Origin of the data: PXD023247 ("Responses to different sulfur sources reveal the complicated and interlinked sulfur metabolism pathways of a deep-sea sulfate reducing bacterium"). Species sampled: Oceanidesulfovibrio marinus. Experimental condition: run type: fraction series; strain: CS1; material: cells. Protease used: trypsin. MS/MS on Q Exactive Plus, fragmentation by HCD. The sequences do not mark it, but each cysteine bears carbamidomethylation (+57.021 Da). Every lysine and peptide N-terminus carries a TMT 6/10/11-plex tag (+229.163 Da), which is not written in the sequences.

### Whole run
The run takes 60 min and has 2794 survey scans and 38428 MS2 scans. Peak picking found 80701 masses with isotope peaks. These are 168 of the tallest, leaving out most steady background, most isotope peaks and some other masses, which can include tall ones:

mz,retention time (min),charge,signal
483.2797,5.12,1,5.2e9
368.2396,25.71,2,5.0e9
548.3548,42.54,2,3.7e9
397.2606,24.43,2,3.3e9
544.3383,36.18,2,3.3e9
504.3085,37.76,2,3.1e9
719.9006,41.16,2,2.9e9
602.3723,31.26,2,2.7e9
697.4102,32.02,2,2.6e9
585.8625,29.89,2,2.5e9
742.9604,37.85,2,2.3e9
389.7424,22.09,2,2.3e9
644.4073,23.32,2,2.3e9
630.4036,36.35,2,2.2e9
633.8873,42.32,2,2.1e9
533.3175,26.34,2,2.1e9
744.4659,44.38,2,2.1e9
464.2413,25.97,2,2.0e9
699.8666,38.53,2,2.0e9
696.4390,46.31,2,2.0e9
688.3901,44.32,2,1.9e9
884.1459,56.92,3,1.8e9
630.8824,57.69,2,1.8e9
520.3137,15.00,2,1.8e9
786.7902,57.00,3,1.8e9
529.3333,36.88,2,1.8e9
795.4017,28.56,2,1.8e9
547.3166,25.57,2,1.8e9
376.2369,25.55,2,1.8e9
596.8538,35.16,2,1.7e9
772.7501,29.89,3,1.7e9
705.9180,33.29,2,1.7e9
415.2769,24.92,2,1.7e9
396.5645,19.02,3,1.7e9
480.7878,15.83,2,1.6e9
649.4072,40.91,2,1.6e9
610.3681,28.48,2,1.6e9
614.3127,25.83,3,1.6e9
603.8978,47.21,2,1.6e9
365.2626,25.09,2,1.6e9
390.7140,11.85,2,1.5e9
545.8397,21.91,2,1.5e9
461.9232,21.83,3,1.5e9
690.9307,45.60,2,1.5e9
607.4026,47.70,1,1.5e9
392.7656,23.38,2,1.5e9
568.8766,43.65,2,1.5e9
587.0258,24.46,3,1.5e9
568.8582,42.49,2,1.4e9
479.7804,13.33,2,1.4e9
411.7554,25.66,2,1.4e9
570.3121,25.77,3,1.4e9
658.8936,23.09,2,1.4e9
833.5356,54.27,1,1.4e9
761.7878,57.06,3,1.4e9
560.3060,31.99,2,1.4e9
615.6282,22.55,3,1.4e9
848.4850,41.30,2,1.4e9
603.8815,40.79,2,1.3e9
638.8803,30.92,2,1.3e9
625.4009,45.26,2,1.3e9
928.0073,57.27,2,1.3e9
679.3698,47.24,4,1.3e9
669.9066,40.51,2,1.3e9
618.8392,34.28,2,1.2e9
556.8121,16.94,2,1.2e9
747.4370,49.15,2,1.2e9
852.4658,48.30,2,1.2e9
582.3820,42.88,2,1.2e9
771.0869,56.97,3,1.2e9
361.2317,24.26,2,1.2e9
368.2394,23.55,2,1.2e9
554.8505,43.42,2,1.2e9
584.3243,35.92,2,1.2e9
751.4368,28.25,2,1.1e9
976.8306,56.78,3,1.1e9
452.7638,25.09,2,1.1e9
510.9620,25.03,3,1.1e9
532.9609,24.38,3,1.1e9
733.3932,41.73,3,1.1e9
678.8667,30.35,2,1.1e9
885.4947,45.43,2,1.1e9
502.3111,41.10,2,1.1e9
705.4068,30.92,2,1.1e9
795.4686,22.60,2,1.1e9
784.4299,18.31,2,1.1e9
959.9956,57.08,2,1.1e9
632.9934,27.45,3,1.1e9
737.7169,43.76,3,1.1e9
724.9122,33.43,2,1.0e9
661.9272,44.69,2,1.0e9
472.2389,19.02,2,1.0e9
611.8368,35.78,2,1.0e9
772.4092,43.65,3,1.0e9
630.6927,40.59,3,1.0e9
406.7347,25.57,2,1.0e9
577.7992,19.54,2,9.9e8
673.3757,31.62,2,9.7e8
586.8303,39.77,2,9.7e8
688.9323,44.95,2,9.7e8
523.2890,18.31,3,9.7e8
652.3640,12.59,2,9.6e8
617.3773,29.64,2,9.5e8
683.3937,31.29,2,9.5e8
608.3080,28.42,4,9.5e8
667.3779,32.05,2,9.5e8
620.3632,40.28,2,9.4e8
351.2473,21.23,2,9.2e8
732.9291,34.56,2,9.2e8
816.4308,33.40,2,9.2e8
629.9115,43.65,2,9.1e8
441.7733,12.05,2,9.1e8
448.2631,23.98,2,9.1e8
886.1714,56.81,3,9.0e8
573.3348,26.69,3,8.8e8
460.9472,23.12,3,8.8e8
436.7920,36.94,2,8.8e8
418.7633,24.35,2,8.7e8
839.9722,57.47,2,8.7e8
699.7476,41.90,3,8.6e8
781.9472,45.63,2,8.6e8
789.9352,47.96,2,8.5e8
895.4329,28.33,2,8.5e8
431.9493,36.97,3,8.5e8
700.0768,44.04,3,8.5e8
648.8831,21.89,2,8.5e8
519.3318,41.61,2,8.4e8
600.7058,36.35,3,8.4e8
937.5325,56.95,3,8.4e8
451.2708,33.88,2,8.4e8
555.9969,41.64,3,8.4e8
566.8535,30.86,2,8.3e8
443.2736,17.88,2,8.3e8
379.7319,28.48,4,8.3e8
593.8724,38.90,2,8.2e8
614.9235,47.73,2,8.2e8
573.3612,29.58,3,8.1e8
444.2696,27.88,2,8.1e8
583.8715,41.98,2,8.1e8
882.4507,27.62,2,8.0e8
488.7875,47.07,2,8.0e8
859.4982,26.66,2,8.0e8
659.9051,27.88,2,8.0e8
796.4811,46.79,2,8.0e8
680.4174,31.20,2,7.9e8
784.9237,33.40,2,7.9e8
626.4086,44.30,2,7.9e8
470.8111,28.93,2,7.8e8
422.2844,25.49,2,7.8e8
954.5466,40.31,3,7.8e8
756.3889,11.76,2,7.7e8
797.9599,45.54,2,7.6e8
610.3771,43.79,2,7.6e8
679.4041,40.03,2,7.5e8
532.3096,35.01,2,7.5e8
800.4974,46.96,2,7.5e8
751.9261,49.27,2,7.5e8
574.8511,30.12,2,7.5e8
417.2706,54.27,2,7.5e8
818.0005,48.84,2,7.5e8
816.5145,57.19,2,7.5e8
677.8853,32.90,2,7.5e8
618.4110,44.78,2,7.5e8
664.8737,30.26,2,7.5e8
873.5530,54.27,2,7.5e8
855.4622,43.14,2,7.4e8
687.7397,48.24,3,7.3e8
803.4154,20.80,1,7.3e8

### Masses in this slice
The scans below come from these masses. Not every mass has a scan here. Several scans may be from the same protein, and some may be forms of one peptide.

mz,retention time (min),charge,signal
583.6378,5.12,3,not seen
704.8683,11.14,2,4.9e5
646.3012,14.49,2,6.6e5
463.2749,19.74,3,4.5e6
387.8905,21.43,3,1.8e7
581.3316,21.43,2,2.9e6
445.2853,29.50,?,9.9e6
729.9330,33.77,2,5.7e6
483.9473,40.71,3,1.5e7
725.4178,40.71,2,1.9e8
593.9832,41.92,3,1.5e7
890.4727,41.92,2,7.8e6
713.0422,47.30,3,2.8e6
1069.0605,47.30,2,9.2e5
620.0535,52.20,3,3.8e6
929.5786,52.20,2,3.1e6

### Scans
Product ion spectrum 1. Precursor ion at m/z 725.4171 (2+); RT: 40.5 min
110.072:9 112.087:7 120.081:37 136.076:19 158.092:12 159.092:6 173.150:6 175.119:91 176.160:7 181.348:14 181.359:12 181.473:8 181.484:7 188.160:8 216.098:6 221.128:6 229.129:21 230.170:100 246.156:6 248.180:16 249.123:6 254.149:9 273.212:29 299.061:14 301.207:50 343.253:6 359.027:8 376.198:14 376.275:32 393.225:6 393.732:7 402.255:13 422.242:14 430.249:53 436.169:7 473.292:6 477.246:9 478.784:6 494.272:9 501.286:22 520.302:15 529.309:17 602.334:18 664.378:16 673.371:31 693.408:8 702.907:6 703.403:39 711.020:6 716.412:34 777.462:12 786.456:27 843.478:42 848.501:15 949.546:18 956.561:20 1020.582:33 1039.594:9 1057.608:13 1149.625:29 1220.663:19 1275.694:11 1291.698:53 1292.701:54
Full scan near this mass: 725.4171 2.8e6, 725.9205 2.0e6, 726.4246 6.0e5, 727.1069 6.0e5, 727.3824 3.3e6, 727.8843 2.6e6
Candidates, best first:
1. AEATALGITFAR (confident, 99%)
Protein: Probable cytosol aminopeptidase (pepA, A0ABX6NJZ2)
Assigned peaks: imm R-NH3 = 112.087 | imm F = 120.081 | y1-NH3 = 158.092 | y1 = 175.119 | internal TF-CO = 221.128 | y2-NH3 = 229.129 | tag ion = 230.170 | y2 = 246.156 | internal TF = 249.123 | a1 = 273.212 | b1 = 301.207 | y3-NH3 = 376.198 | y3 = 393.225 | a2 = 402.255 | b2 = 430.249 | a3 = 473.292 | y4-NH3 = 477.246 | y4 = 494.272 | b3 = 501.286 | b4 = 602.334 | y6 = 664.378 | b5 = 673.371 | p-H2O++ = 716.412 | y7 = 777.462 | b6 = 786.456 | b7 = 843.478 | y8 = 848.501 | y9 = 949.546 | b8 = 956.561 | y10 = 1020.582 | b9-H2O = 1039.594 | b9 = 1057.608 | y11 = 1149.625

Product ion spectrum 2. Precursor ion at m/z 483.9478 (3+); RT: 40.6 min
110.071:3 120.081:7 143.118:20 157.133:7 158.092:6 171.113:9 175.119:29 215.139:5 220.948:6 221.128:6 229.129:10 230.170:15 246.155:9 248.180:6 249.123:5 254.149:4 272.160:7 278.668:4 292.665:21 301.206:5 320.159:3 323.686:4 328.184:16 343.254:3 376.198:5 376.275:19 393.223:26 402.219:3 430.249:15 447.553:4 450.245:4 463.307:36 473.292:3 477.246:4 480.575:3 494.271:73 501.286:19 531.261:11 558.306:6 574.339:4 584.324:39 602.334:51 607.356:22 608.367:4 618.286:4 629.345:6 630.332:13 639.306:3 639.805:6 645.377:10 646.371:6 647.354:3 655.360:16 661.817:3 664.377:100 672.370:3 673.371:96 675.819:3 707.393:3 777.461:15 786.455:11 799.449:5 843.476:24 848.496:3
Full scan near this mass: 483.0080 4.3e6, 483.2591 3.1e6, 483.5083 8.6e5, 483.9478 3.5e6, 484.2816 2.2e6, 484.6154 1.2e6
Same neutral mass as scan 1, in a different charge state and at about the same time. The peaks in common include that scan's b7, y1, y2, y3, y4, y6, y7 and y8.
Candidates, best first:
1. AEATALGITFAR (confident, 99%)
Protein: Probable cytosol aminopeptidase (pepA, A0ABX6NJZ2)
Assigned peaks: imm F = 120.081 | internal LG-CO = 143.118 | y1-NH3 = 158.092 | internal LG = 171.113 | y1 = 175.119 | internal IT = 215.139 | internal TF-CO = 221.128 | y2-NH3 = 229.129 | tag ion = 230.170 | y2 = 246.155 | internal TF = 249.123 | internal GIT-H2O = 254.149 | internal GIT = 272.160 | b1 = 301.206 | internal TFA = 320.159 | y6-H2O++ = 323.686 | y3-NH3 = 376.198 | y3 = 393.223 | b2 = 430.249 | a3 = 473.292 | y4-NH3 = 477.246 | y4 = 494.271 | b3 = 501.286 | a4 = 574.339 | b4-H2O = 584.324 | b4 = 602.334 | y5 = 607.356 | a5 = 645.377 | y6-H2O = 646.371 | y6-NH3 = 647.354 | b5-H2O = 655.360 | y6 = 664.377 | b5 = 673.371 | y7 = 777.461 | b6 = 786.455 | b7 = 843.476 | y8 = 848.496

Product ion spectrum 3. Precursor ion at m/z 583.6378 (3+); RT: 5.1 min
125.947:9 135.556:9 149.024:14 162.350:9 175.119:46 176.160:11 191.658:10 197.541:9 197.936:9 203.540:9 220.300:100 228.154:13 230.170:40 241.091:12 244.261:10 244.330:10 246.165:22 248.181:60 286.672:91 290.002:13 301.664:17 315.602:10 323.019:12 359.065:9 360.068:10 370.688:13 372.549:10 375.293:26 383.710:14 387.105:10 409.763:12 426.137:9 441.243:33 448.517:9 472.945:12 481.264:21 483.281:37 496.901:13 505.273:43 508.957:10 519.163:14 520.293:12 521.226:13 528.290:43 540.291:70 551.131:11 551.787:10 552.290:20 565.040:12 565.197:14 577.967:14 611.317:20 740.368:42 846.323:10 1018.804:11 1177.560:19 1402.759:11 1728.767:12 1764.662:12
Candidates, best first:
1. RADHTAQPDAGPQR (tentative, 50%)
2. something unlisted (tentative, 50%)
Protein: Probable cytosol aminopeptidase (pepA, A0ABX6NJZ2), if the peptide is right
Assigned peaks: y1 = 175.119 | tag ion = 230.170 | b3++ = 286.672 | y7++ = 370.688 | b6++ = 441.243 | b7++ = 505.273 | y5 = 528.290 | p-NH3+++ = 577.967 | b9++ = 611.317 | y7 = 740.368

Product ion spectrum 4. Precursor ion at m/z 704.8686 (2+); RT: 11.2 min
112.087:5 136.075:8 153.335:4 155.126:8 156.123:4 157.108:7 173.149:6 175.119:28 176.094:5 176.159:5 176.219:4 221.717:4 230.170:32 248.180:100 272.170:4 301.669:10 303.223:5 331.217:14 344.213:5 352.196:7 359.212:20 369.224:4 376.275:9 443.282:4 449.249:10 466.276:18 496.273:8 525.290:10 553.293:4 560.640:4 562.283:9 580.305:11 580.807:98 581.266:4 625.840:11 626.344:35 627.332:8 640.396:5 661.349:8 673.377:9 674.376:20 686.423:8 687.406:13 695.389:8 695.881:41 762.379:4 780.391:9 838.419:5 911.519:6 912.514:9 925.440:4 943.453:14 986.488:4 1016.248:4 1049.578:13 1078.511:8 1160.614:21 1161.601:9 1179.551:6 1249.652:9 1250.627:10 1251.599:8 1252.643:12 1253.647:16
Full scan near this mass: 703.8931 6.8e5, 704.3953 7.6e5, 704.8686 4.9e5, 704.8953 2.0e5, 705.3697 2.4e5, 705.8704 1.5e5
Candidates, best first:
1. TSSSSTYPPPR (fairly confident, 95%)
Protein: non-specific serine/threonine protein kinase (DQK91_06445, A0A6P1ZIJ7)
Assigned peaks: imm R-NH3 = 112.087 | imm Y = 136.075 | y1-H2O = 157.108 | y1 = 175.119 | tag ion = 230.170 | y2 = 272.170 | a1 = 303.223 | b1 = 331.217 | y3-NH3 = 352.196 | y3 = 369.224 | y4-NH3 = 449.249 | y4 = 466.276 | b6-H2O = 762.379 | b6 = 780.391 | b7-H2O = 925.440 | b7 = 943.453 | y10 = 1078.511

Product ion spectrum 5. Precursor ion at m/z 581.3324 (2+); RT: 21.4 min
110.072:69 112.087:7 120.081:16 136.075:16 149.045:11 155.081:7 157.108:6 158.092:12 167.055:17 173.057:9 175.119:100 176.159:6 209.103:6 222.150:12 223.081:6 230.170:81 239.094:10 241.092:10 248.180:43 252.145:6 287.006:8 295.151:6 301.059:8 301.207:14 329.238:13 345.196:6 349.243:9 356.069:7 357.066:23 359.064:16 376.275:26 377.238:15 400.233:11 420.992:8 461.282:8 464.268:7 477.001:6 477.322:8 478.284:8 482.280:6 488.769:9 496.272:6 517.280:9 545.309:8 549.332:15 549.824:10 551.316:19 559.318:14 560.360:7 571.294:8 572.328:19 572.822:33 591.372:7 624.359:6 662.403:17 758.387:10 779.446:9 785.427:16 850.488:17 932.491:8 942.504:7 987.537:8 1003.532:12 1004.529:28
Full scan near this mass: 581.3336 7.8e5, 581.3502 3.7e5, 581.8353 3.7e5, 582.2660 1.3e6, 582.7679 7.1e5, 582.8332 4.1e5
Candidates, best first:
1. FTITSAHR (confident, 99%)
Protein: N5-carboxyaminoimidazole ribonucleotide mutase (purE, A0ABX6NHQ3)
Assigned peaks: imm H = 110.072 | imm R-NH3 = 112.087 | imm F = 120.081 | y1-H2O = 157.108 | y1-NH3 = 158.092 | y1 = 175.119 | tag ion = 230.170 | y2-NH3 = 295.151 | a1 = 349.243 | b1 = 377.238 | b2 = 478.284 | y5 = 571.294 | p-H2O++ = 572.328 | p-NH3++ = 572.822 | b3 = 591.372 | b5 = 779.446 | y7 = 785.427 | b6 = 850.488 | b7 = 987.537

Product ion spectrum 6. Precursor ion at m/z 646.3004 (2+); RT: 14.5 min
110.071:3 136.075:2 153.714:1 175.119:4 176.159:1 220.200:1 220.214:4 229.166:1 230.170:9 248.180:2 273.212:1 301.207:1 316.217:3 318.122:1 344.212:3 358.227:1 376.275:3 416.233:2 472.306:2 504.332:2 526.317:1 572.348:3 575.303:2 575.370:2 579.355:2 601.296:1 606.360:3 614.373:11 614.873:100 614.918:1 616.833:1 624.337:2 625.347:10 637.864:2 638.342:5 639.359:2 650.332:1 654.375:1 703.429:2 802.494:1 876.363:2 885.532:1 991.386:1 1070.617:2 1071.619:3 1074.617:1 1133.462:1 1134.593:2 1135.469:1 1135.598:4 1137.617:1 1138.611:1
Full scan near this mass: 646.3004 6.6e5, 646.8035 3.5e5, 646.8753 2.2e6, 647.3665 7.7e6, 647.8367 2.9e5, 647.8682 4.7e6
Candidates, best first:
1. ADAYGYSCR (leaning, 65%)
2. something unlisted (doubtful, 35%)
Protein: Probable cytosol aminopeptidase (pepA, A0ABX6NJZ2), if the peptide is right
Assigned peaks: imm Y = 136.075 | y1 = 175.119 | tag ion = 230.170 | a1 = 273.212 | b1 = 301.207 | y2-NH3 = 318.122 | b2 = 416.233 | b4 = 650.332 | y7 = 876.363 | y8 = 991.386

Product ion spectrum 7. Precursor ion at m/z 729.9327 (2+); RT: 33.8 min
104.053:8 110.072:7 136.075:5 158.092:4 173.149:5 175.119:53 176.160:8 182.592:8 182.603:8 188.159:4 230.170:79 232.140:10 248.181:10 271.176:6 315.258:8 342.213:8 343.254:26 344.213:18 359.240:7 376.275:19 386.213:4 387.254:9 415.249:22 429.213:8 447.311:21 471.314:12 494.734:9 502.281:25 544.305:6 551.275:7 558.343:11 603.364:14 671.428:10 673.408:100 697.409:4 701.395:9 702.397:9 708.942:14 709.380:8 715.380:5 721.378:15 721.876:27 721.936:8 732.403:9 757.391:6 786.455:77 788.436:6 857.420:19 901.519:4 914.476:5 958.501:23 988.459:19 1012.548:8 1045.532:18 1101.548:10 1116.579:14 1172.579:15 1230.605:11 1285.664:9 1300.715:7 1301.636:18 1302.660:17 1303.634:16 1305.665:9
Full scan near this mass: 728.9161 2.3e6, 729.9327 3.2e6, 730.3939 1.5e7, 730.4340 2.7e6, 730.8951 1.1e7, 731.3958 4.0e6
Candidates, best first:
1. LQSLDPEAK (confident, 99%)
Protein: Iron-regulated protein (E8L03_17135, A0ABX6NIU8)
Assigned peaks: tag ion = 230.170 | a1 = 315.258 | b1 = 343.254 | y1 = 376.275 | y2 = 447.311 | b2 = 471.314 | b3 = 558.343 | b4 = 671.428 | y4 = 673.408 | b5 = 786.455 | y5 = 788.436 | y6 = 901.519 | b7 = 1012.548
Another precursor seems to contribute: NASPEEMIAIR, charge 2, m/z 730.39; its peaks: y1 = 175.119 | y3 = 359.240 | b2 = 415.249 | b3 = 502.281 | y5 = 603.364 | y6 = 732.403 | b6 = 857.420 | y8 = 958.501 | b7 = 988.459 | y9 = 1045.532 | b8 = 1101.548 | b9 = 1172.579 | b10 = 1285.664

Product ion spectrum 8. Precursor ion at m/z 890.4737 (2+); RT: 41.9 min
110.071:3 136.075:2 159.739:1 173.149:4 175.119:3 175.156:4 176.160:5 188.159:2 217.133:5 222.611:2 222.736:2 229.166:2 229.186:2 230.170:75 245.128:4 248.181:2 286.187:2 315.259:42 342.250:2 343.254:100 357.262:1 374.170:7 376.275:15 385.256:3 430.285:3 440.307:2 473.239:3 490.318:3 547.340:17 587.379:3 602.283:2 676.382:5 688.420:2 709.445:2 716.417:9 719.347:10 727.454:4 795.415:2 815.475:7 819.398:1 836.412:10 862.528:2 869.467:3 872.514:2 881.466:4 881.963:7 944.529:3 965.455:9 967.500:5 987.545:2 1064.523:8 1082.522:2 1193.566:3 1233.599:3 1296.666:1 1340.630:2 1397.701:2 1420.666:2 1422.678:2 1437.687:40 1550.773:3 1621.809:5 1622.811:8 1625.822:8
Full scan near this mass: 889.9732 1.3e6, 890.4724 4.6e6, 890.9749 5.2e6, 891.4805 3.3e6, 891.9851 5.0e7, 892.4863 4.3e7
Candidates, best first:
1. LPFEVECEGNK (confident, 99%)
Protein: non-specific serine/threonine protein kinase (DQK91_06445, A0A6P1ZIJ7)
Assigned peaks: internal PF-CO = 217.133 | tag ion = 230.170 | internal PF = 245.128 | a1 = 315.259 | b1 = 343.254 | internal PFE = 374.170 | y1 = 376.275 | b2 = 440.307 | internal PFEV = 473.239 | y2 = 490.318 | y3 = 547.340 | b3 = 587.379 | internal PFEVE = 602.283 | y4 = 676.382 | a4 = 688.420 | b4 = 716.417 | y10++ = 719.347 | y5 = 836.412 | p-H2O++ = 881.466 | p-NH3++ = 881.963 | b6 = 944.529 | y6 = 965.455 | y7 = 1064.523 | y8 = 1193.566 | b8 = 1233.599 | y9 = 1340.630 | y10-NH3 = 1420.666 | y10 = 1437.687

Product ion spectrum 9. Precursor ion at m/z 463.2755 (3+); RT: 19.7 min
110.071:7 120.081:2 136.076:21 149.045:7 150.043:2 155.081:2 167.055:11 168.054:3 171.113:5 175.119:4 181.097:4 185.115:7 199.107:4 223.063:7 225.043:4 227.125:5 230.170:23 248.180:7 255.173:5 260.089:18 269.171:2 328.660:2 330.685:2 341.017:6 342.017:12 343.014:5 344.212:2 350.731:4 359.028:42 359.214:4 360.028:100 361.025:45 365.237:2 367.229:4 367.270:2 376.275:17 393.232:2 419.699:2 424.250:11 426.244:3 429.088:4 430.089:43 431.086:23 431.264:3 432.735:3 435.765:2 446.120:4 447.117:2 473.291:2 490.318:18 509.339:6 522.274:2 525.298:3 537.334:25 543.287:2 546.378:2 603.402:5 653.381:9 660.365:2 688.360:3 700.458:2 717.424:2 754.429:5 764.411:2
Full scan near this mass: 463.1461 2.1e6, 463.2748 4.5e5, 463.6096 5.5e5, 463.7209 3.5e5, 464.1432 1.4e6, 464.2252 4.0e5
Candidates, best first:
1. HGLPTYNK (confident, 99%)
Protein: Fructose-bisphosphate aldolase (E8L03_15230, A0ABX6NHT3)
Assigned peaks: imm H = 110.071 | imm Y = 136.076 | tag ion = 230.170 | b3++ = 269.171 | b5-H2O++ = 359.214 | b1 = 367.229 | y1 = 376.275 | b2 = 424.250 | y5++ = 426.244 | y2-NH3 = 473.291 | y2 = 490.318 | a3 = 509.339 | b3 = 537.334 | y3 = 653.381 | b5-H2O = 717.424 | y4 = 754.429

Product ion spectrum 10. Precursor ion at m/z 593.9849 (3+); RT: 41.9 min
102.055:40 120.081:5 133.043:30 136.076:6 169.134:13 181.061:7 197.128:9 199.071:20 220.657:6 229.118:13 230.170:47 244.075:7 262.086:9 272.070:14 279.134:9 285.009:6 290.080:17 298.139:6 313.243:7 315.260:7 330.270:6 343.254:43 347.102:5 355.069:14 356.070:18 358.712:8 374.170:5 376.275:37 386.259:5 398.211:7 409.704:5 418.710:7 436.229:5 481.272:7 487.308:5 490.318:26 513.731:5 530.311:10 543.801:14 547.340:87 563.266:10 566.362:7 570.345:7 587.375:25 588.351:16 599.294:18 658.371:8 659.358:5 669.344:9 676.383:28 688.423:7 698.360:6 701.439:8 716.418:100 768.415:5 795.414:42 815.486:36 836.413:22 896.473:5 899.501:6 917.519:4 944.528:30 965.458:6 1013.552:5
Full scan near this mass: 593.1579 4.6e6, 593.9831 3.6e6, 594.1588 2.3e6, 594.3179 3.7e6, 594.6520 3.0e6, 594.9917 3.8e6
The same neutral mass as scan 8, at another charge and at about the same time. Shared peaks include that scan's b4, b6, y1, y2, y3, y4, y5 and y6.
Candidates, best first:
1. LPFEVECEGNK (confident, 99%)
Protein: non-specific serine/threonine protein kinase (DQK91_06445, A0A6P1ZIJ7)
Assigned peaks: imm E = 102.055 | imm F = 120.081 | imm C(cam) = 133.043 | internal EV = 229.118 | tag ion = 230.170 | internal EC-CO = 262.086 | internal EC-H2O = 272.070 | internal EC = 290.080 | a1 = 315.260 | b1 = 343.254 | internal CEG = 347.102 | internal PFE = 374.170 | y1 = 376.275 | y5-H2O++ = 409.704 | y5++ = 418.710 | y2 = 490.318 | y3-NH3 = 530.311 | y3 = 547.340 | b3 = 587.375 | y4-H2O = 658.371 | y4-NH3 = 659.358 | y4 = 676.383 | a4 = 688.423 | b4 = 716.418 | b5 = 815.486 | y5 = 836.413 | b6 = 944.528 | y6 = 965.458

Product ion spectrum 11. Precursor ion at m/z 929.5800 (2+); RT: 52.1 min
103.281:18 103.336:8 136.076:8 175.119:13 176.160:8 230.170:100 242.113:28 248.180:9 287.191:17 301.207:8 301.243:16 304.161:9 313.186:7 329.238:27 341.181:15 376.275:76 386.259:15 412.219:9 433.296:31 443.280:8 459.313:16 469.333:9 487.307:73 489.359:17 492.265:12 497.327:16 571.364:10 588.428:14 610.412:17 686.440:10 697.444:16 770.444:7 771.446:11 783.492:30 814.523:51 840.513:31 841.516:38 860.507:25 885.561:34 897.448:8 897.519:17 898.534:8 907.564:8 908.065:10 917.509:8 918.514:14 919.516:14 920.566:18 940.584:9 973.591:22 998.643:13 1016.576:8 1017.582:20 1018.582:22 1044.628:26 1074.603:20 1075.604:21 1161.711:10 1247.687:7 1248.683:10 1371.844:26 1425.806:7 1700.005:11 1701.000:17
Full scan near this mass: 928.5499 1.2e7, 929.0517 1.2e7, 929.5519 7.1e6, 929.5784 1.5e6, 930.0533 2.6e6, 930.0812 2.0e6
Candidates, best first:
1. VGTPLYIAPEVIK (confident, 99%)
Protein: non-specific serine/threonine protein kinase (DQK91_06445, A0A6P1ZIJ7)
Assigned peaks: imm Y = 136.076 | tag ion = 230.170 | a1 = 301.243 | b1 = 329.238 | y1 = 376.275 | b2 = 386.259 | y6++ = 443.280 | a3 = 459.313 | b3 = 487.307 | y2 = 489.359 | y3 = 588.428 | b5 = 697.444 | y5 = 814.523 | b6 = 860.507 | y6 = 885.561 | p-H2O++ = 920.566 | b7 = 973.591 | y7 = 998.643 | b8 = 1044.628 | y8 = 1161.711 | y10 = 1371.844
Another precursor seems to contribute: GPILCFVGPPGVGK, charge 2, m/z 928.55; its peaks: y2 = 433.296 | b3 = 497.327 | b4 = 610.412 | y5 = 686.440 | b5 = 770.444 | y6 = 783.492 | y7 = 840.513 | b6 = 917.509 | b7 = 1016.576

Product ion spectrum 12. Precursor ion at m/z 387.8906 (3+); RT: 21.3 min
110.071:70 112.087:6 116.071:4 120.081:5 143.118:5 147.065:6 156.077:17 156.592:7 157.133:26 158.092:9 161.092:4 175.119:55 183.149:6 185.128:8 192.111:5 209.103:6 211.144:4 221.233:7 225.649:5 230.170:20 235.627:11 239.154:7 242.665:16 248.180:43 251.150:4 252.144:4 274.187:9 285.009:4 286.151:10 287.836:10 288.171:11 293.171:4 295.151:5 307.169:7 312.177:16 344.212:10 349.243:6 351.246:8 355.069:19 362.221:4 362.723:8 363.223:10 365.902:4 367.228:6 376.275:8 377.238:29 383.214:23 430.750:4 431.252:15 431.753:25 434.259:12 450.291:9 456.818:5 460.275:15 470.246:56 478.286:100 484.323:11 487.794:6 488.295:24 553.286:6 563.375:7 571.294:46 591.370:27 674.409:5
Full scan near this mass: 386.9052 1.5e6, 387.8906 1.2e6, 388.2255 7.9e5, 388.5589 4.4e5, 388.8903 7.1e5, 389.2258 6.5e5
Same neutral mass as scan 5, in a different charge state and at about the same time. Recurring here: that scan's b1, b2, b3, y1 and y5.
Candidates, best first:
1. FTITSAHR (confident, 99%)
Protein: N5-carboxyaminoimidazole ribonucleotide mutase (purE, A0ABX6NHQ3)
Assigned peaks: imm H = 110.071 | imm R-NH3 = 112.087 | imm F = 120.081 | y2++ = 156.592 | y1-NH3 = 158.092 | y1 = 175.119 | y3++ = 192.111 | internal AH = 209.103 | tag ion = 230.170 | y4++ = 235.627 | y5++ = 286.151 | y2-NH3 = 295.151 | y2 = 312.177 | a1 = 349.243 | b1 = 377.238 | y3 = 383.214 | a2 = 450.291 | b2-H2O = 460.275 | y4 = 470.246 | b2 = 478.286 | y5-H2O = 553.286 | a3 = 563.375 | y5 = 571.294 | b3 = 591.370 | b4-H2O = 674.409

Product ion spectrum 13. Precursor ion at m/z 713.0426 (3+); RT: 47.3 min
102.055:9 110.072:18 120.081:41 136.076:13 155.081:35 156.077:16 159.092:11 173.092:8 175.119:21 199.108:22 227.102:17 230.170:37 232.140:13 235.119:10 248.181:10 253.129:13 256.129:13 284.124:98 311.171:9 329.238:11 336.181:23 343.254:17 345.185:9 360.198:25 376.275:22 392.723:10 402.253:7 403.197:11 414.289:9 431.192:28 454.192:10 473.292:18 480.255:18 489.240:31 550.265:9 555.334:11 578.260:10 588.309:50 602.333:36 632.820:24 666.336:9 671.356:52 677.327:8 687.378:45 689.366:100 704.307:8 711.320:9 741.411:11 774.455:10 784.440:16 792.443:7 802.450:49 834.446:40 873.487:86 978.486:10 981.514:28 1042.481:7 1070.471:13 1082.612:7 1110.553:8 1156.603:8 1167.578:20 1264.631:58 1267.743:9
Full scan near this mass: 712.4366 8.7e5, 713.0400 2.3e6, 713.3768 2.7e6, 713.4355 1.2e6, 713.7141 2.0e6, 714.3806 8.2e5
Candidates, best first:
1. TAAESIAPGEFFVVEQGR (confident, 99%)
Protein: Iron-regulated protein (E8L03_17135, A0ABX6NIU8)
Assigned peaks: imm E = 102.055 | imm F = 120.081 | internal PG = 155.081 | y1 = 175.119 | tag ion = 230.170 | y2 = 232.140 | internal PGE = 284.124 | y3 = 360.198 | b2 = 402.253 | internal PGEF = 431.192 | b3 = 473.292 | y4 = 489.240 | internal PGEFF = 578.260 | y5 = 588.309 | b4 = 602.333 | y11++ = 632.820 | b5-H2O = 671.356 | internal PGEFFV = 677.327 | y6 = 687.378 | b5 = 689.366 | a6 = 774.455 | b6-H2O = 784.440 | b6 = 802.450 | y7 = 834.446 | b7 = 873.487 | y8 = 981.514 | y9 = 1110.553 | b10 = 1156.603 | y10 = 1167.578 | y11 = 1264.631

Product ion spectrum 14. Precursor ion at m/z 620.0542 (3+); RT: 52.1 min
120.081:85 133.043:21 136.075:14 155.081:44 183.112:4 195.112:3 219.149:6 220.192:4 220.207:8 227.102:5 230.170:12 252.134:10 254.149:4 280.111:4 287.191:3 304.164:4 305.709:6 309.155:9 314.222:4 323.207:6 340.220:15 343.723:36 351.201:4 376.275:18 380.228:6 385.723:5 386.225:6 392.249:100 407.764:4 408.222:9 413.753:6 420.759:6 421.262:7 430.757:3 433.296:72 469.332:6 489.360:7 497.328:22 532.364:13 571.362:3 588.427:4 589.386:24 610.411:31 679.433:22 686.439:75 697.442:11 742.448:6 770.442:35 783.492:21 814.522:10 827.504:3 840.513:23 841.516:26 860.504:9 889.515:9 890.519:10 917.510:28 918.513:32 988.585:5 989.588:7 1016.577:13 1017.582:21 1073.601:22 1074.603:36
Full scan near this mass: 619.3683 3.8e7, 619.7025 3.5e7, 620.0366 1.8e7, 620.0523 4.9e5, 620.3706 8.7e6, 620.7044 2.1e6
Same neutral mass as scan 11, in a different charge state and at about the same time. Shared peaks include that scan's b5, b6, y1, y2, y3 and y5.
Candidates, best first:
1. VGTPLYIAPEVIK (confident, 99%)
Protein: non-specific serine/threonine protein kinase (DQK91_06445, A0A6P1ZIJ7)
Assigned peaks: imm Y = 136.075 | tag ion = 230.170 | y1 = 376.275 | y5++ = 407.764 | y2 = 489.360 | y3 = 588.427 | b5-H2O = 679.433 | b5 = 697.442 | y5 = 814.522 | b6 = 860.504

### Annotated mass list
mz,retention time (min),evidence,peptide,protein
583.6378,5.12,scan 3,RADHTAQPDAGPQR (uncertain),"pepA, if the peptide is right"
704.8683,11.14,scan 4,TSSSSTYPPPR,non-specific serine/threonine protein kinase (A0A6P1ZIJ7)
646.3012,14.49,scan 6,ADAYGYSCR (uncertain),"pepA, if the peptide is right"
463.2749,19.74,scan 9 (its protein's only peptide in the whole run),HGLPTYNK,Fructose-bisphosphate aldolase (A0ABX6NHT3) (rests on one peptide)
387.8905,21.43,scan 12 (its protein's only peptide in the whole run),FTITSAHR,purE (rests on one peptide)
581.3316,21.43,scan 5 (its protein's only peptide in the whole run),FTITSAHR,purE (rests on one peptide)
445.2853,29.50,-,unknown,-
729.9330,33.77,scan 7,LQSLDPEAK,Iron-regulated protein (A0ABX6NIU8)
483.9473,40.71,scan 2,AEATALGITFAR,pepA
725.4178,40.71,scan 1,AEATALGITFAR,pepA
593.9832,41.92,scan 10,LPFEVECEGNK,non-specific serine/threonine protein kinase (A0A6P1ZIJ7)
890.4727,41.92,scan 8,LPFEVECEGNK,non-specific serine/threonine protein kinase (A0A6P1ZIJ7)
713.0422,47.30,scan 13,TAAESIAPGEFFVVEQGR,Iron-regulated protein (A0ABX6NIU8)
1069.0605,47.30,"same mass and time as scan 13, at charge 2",TAAESIAPGEFFVVEQGR,Iron-regulated protein (A0ABX6NIU8)
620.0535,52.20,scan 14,VGTPLYIAPEVIK,non-specific serine/threonine protein kinase (A0A6P1ZIJ7)
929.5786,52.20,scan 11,VGTPLYIAPEVIK,non-specific serine/threonine protein kinase (A0A6P1ZIJ7)

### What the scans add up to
- Scans 4, 8, 10, 11 and 14: 3 peptides of non-specific serine/threonine protein kinase (DQK91_06445, A0A6P1ZIJ7). These scans cover residues 202-214, 242-252 and 396-406 of its 533 residues.
- Scans 7 and 13: 2 peptides of Iron-regulated protein (E8L03_17135, A0ABX6NIU8). These scans cover residues 86-103 and 400-408 of its 483 residues.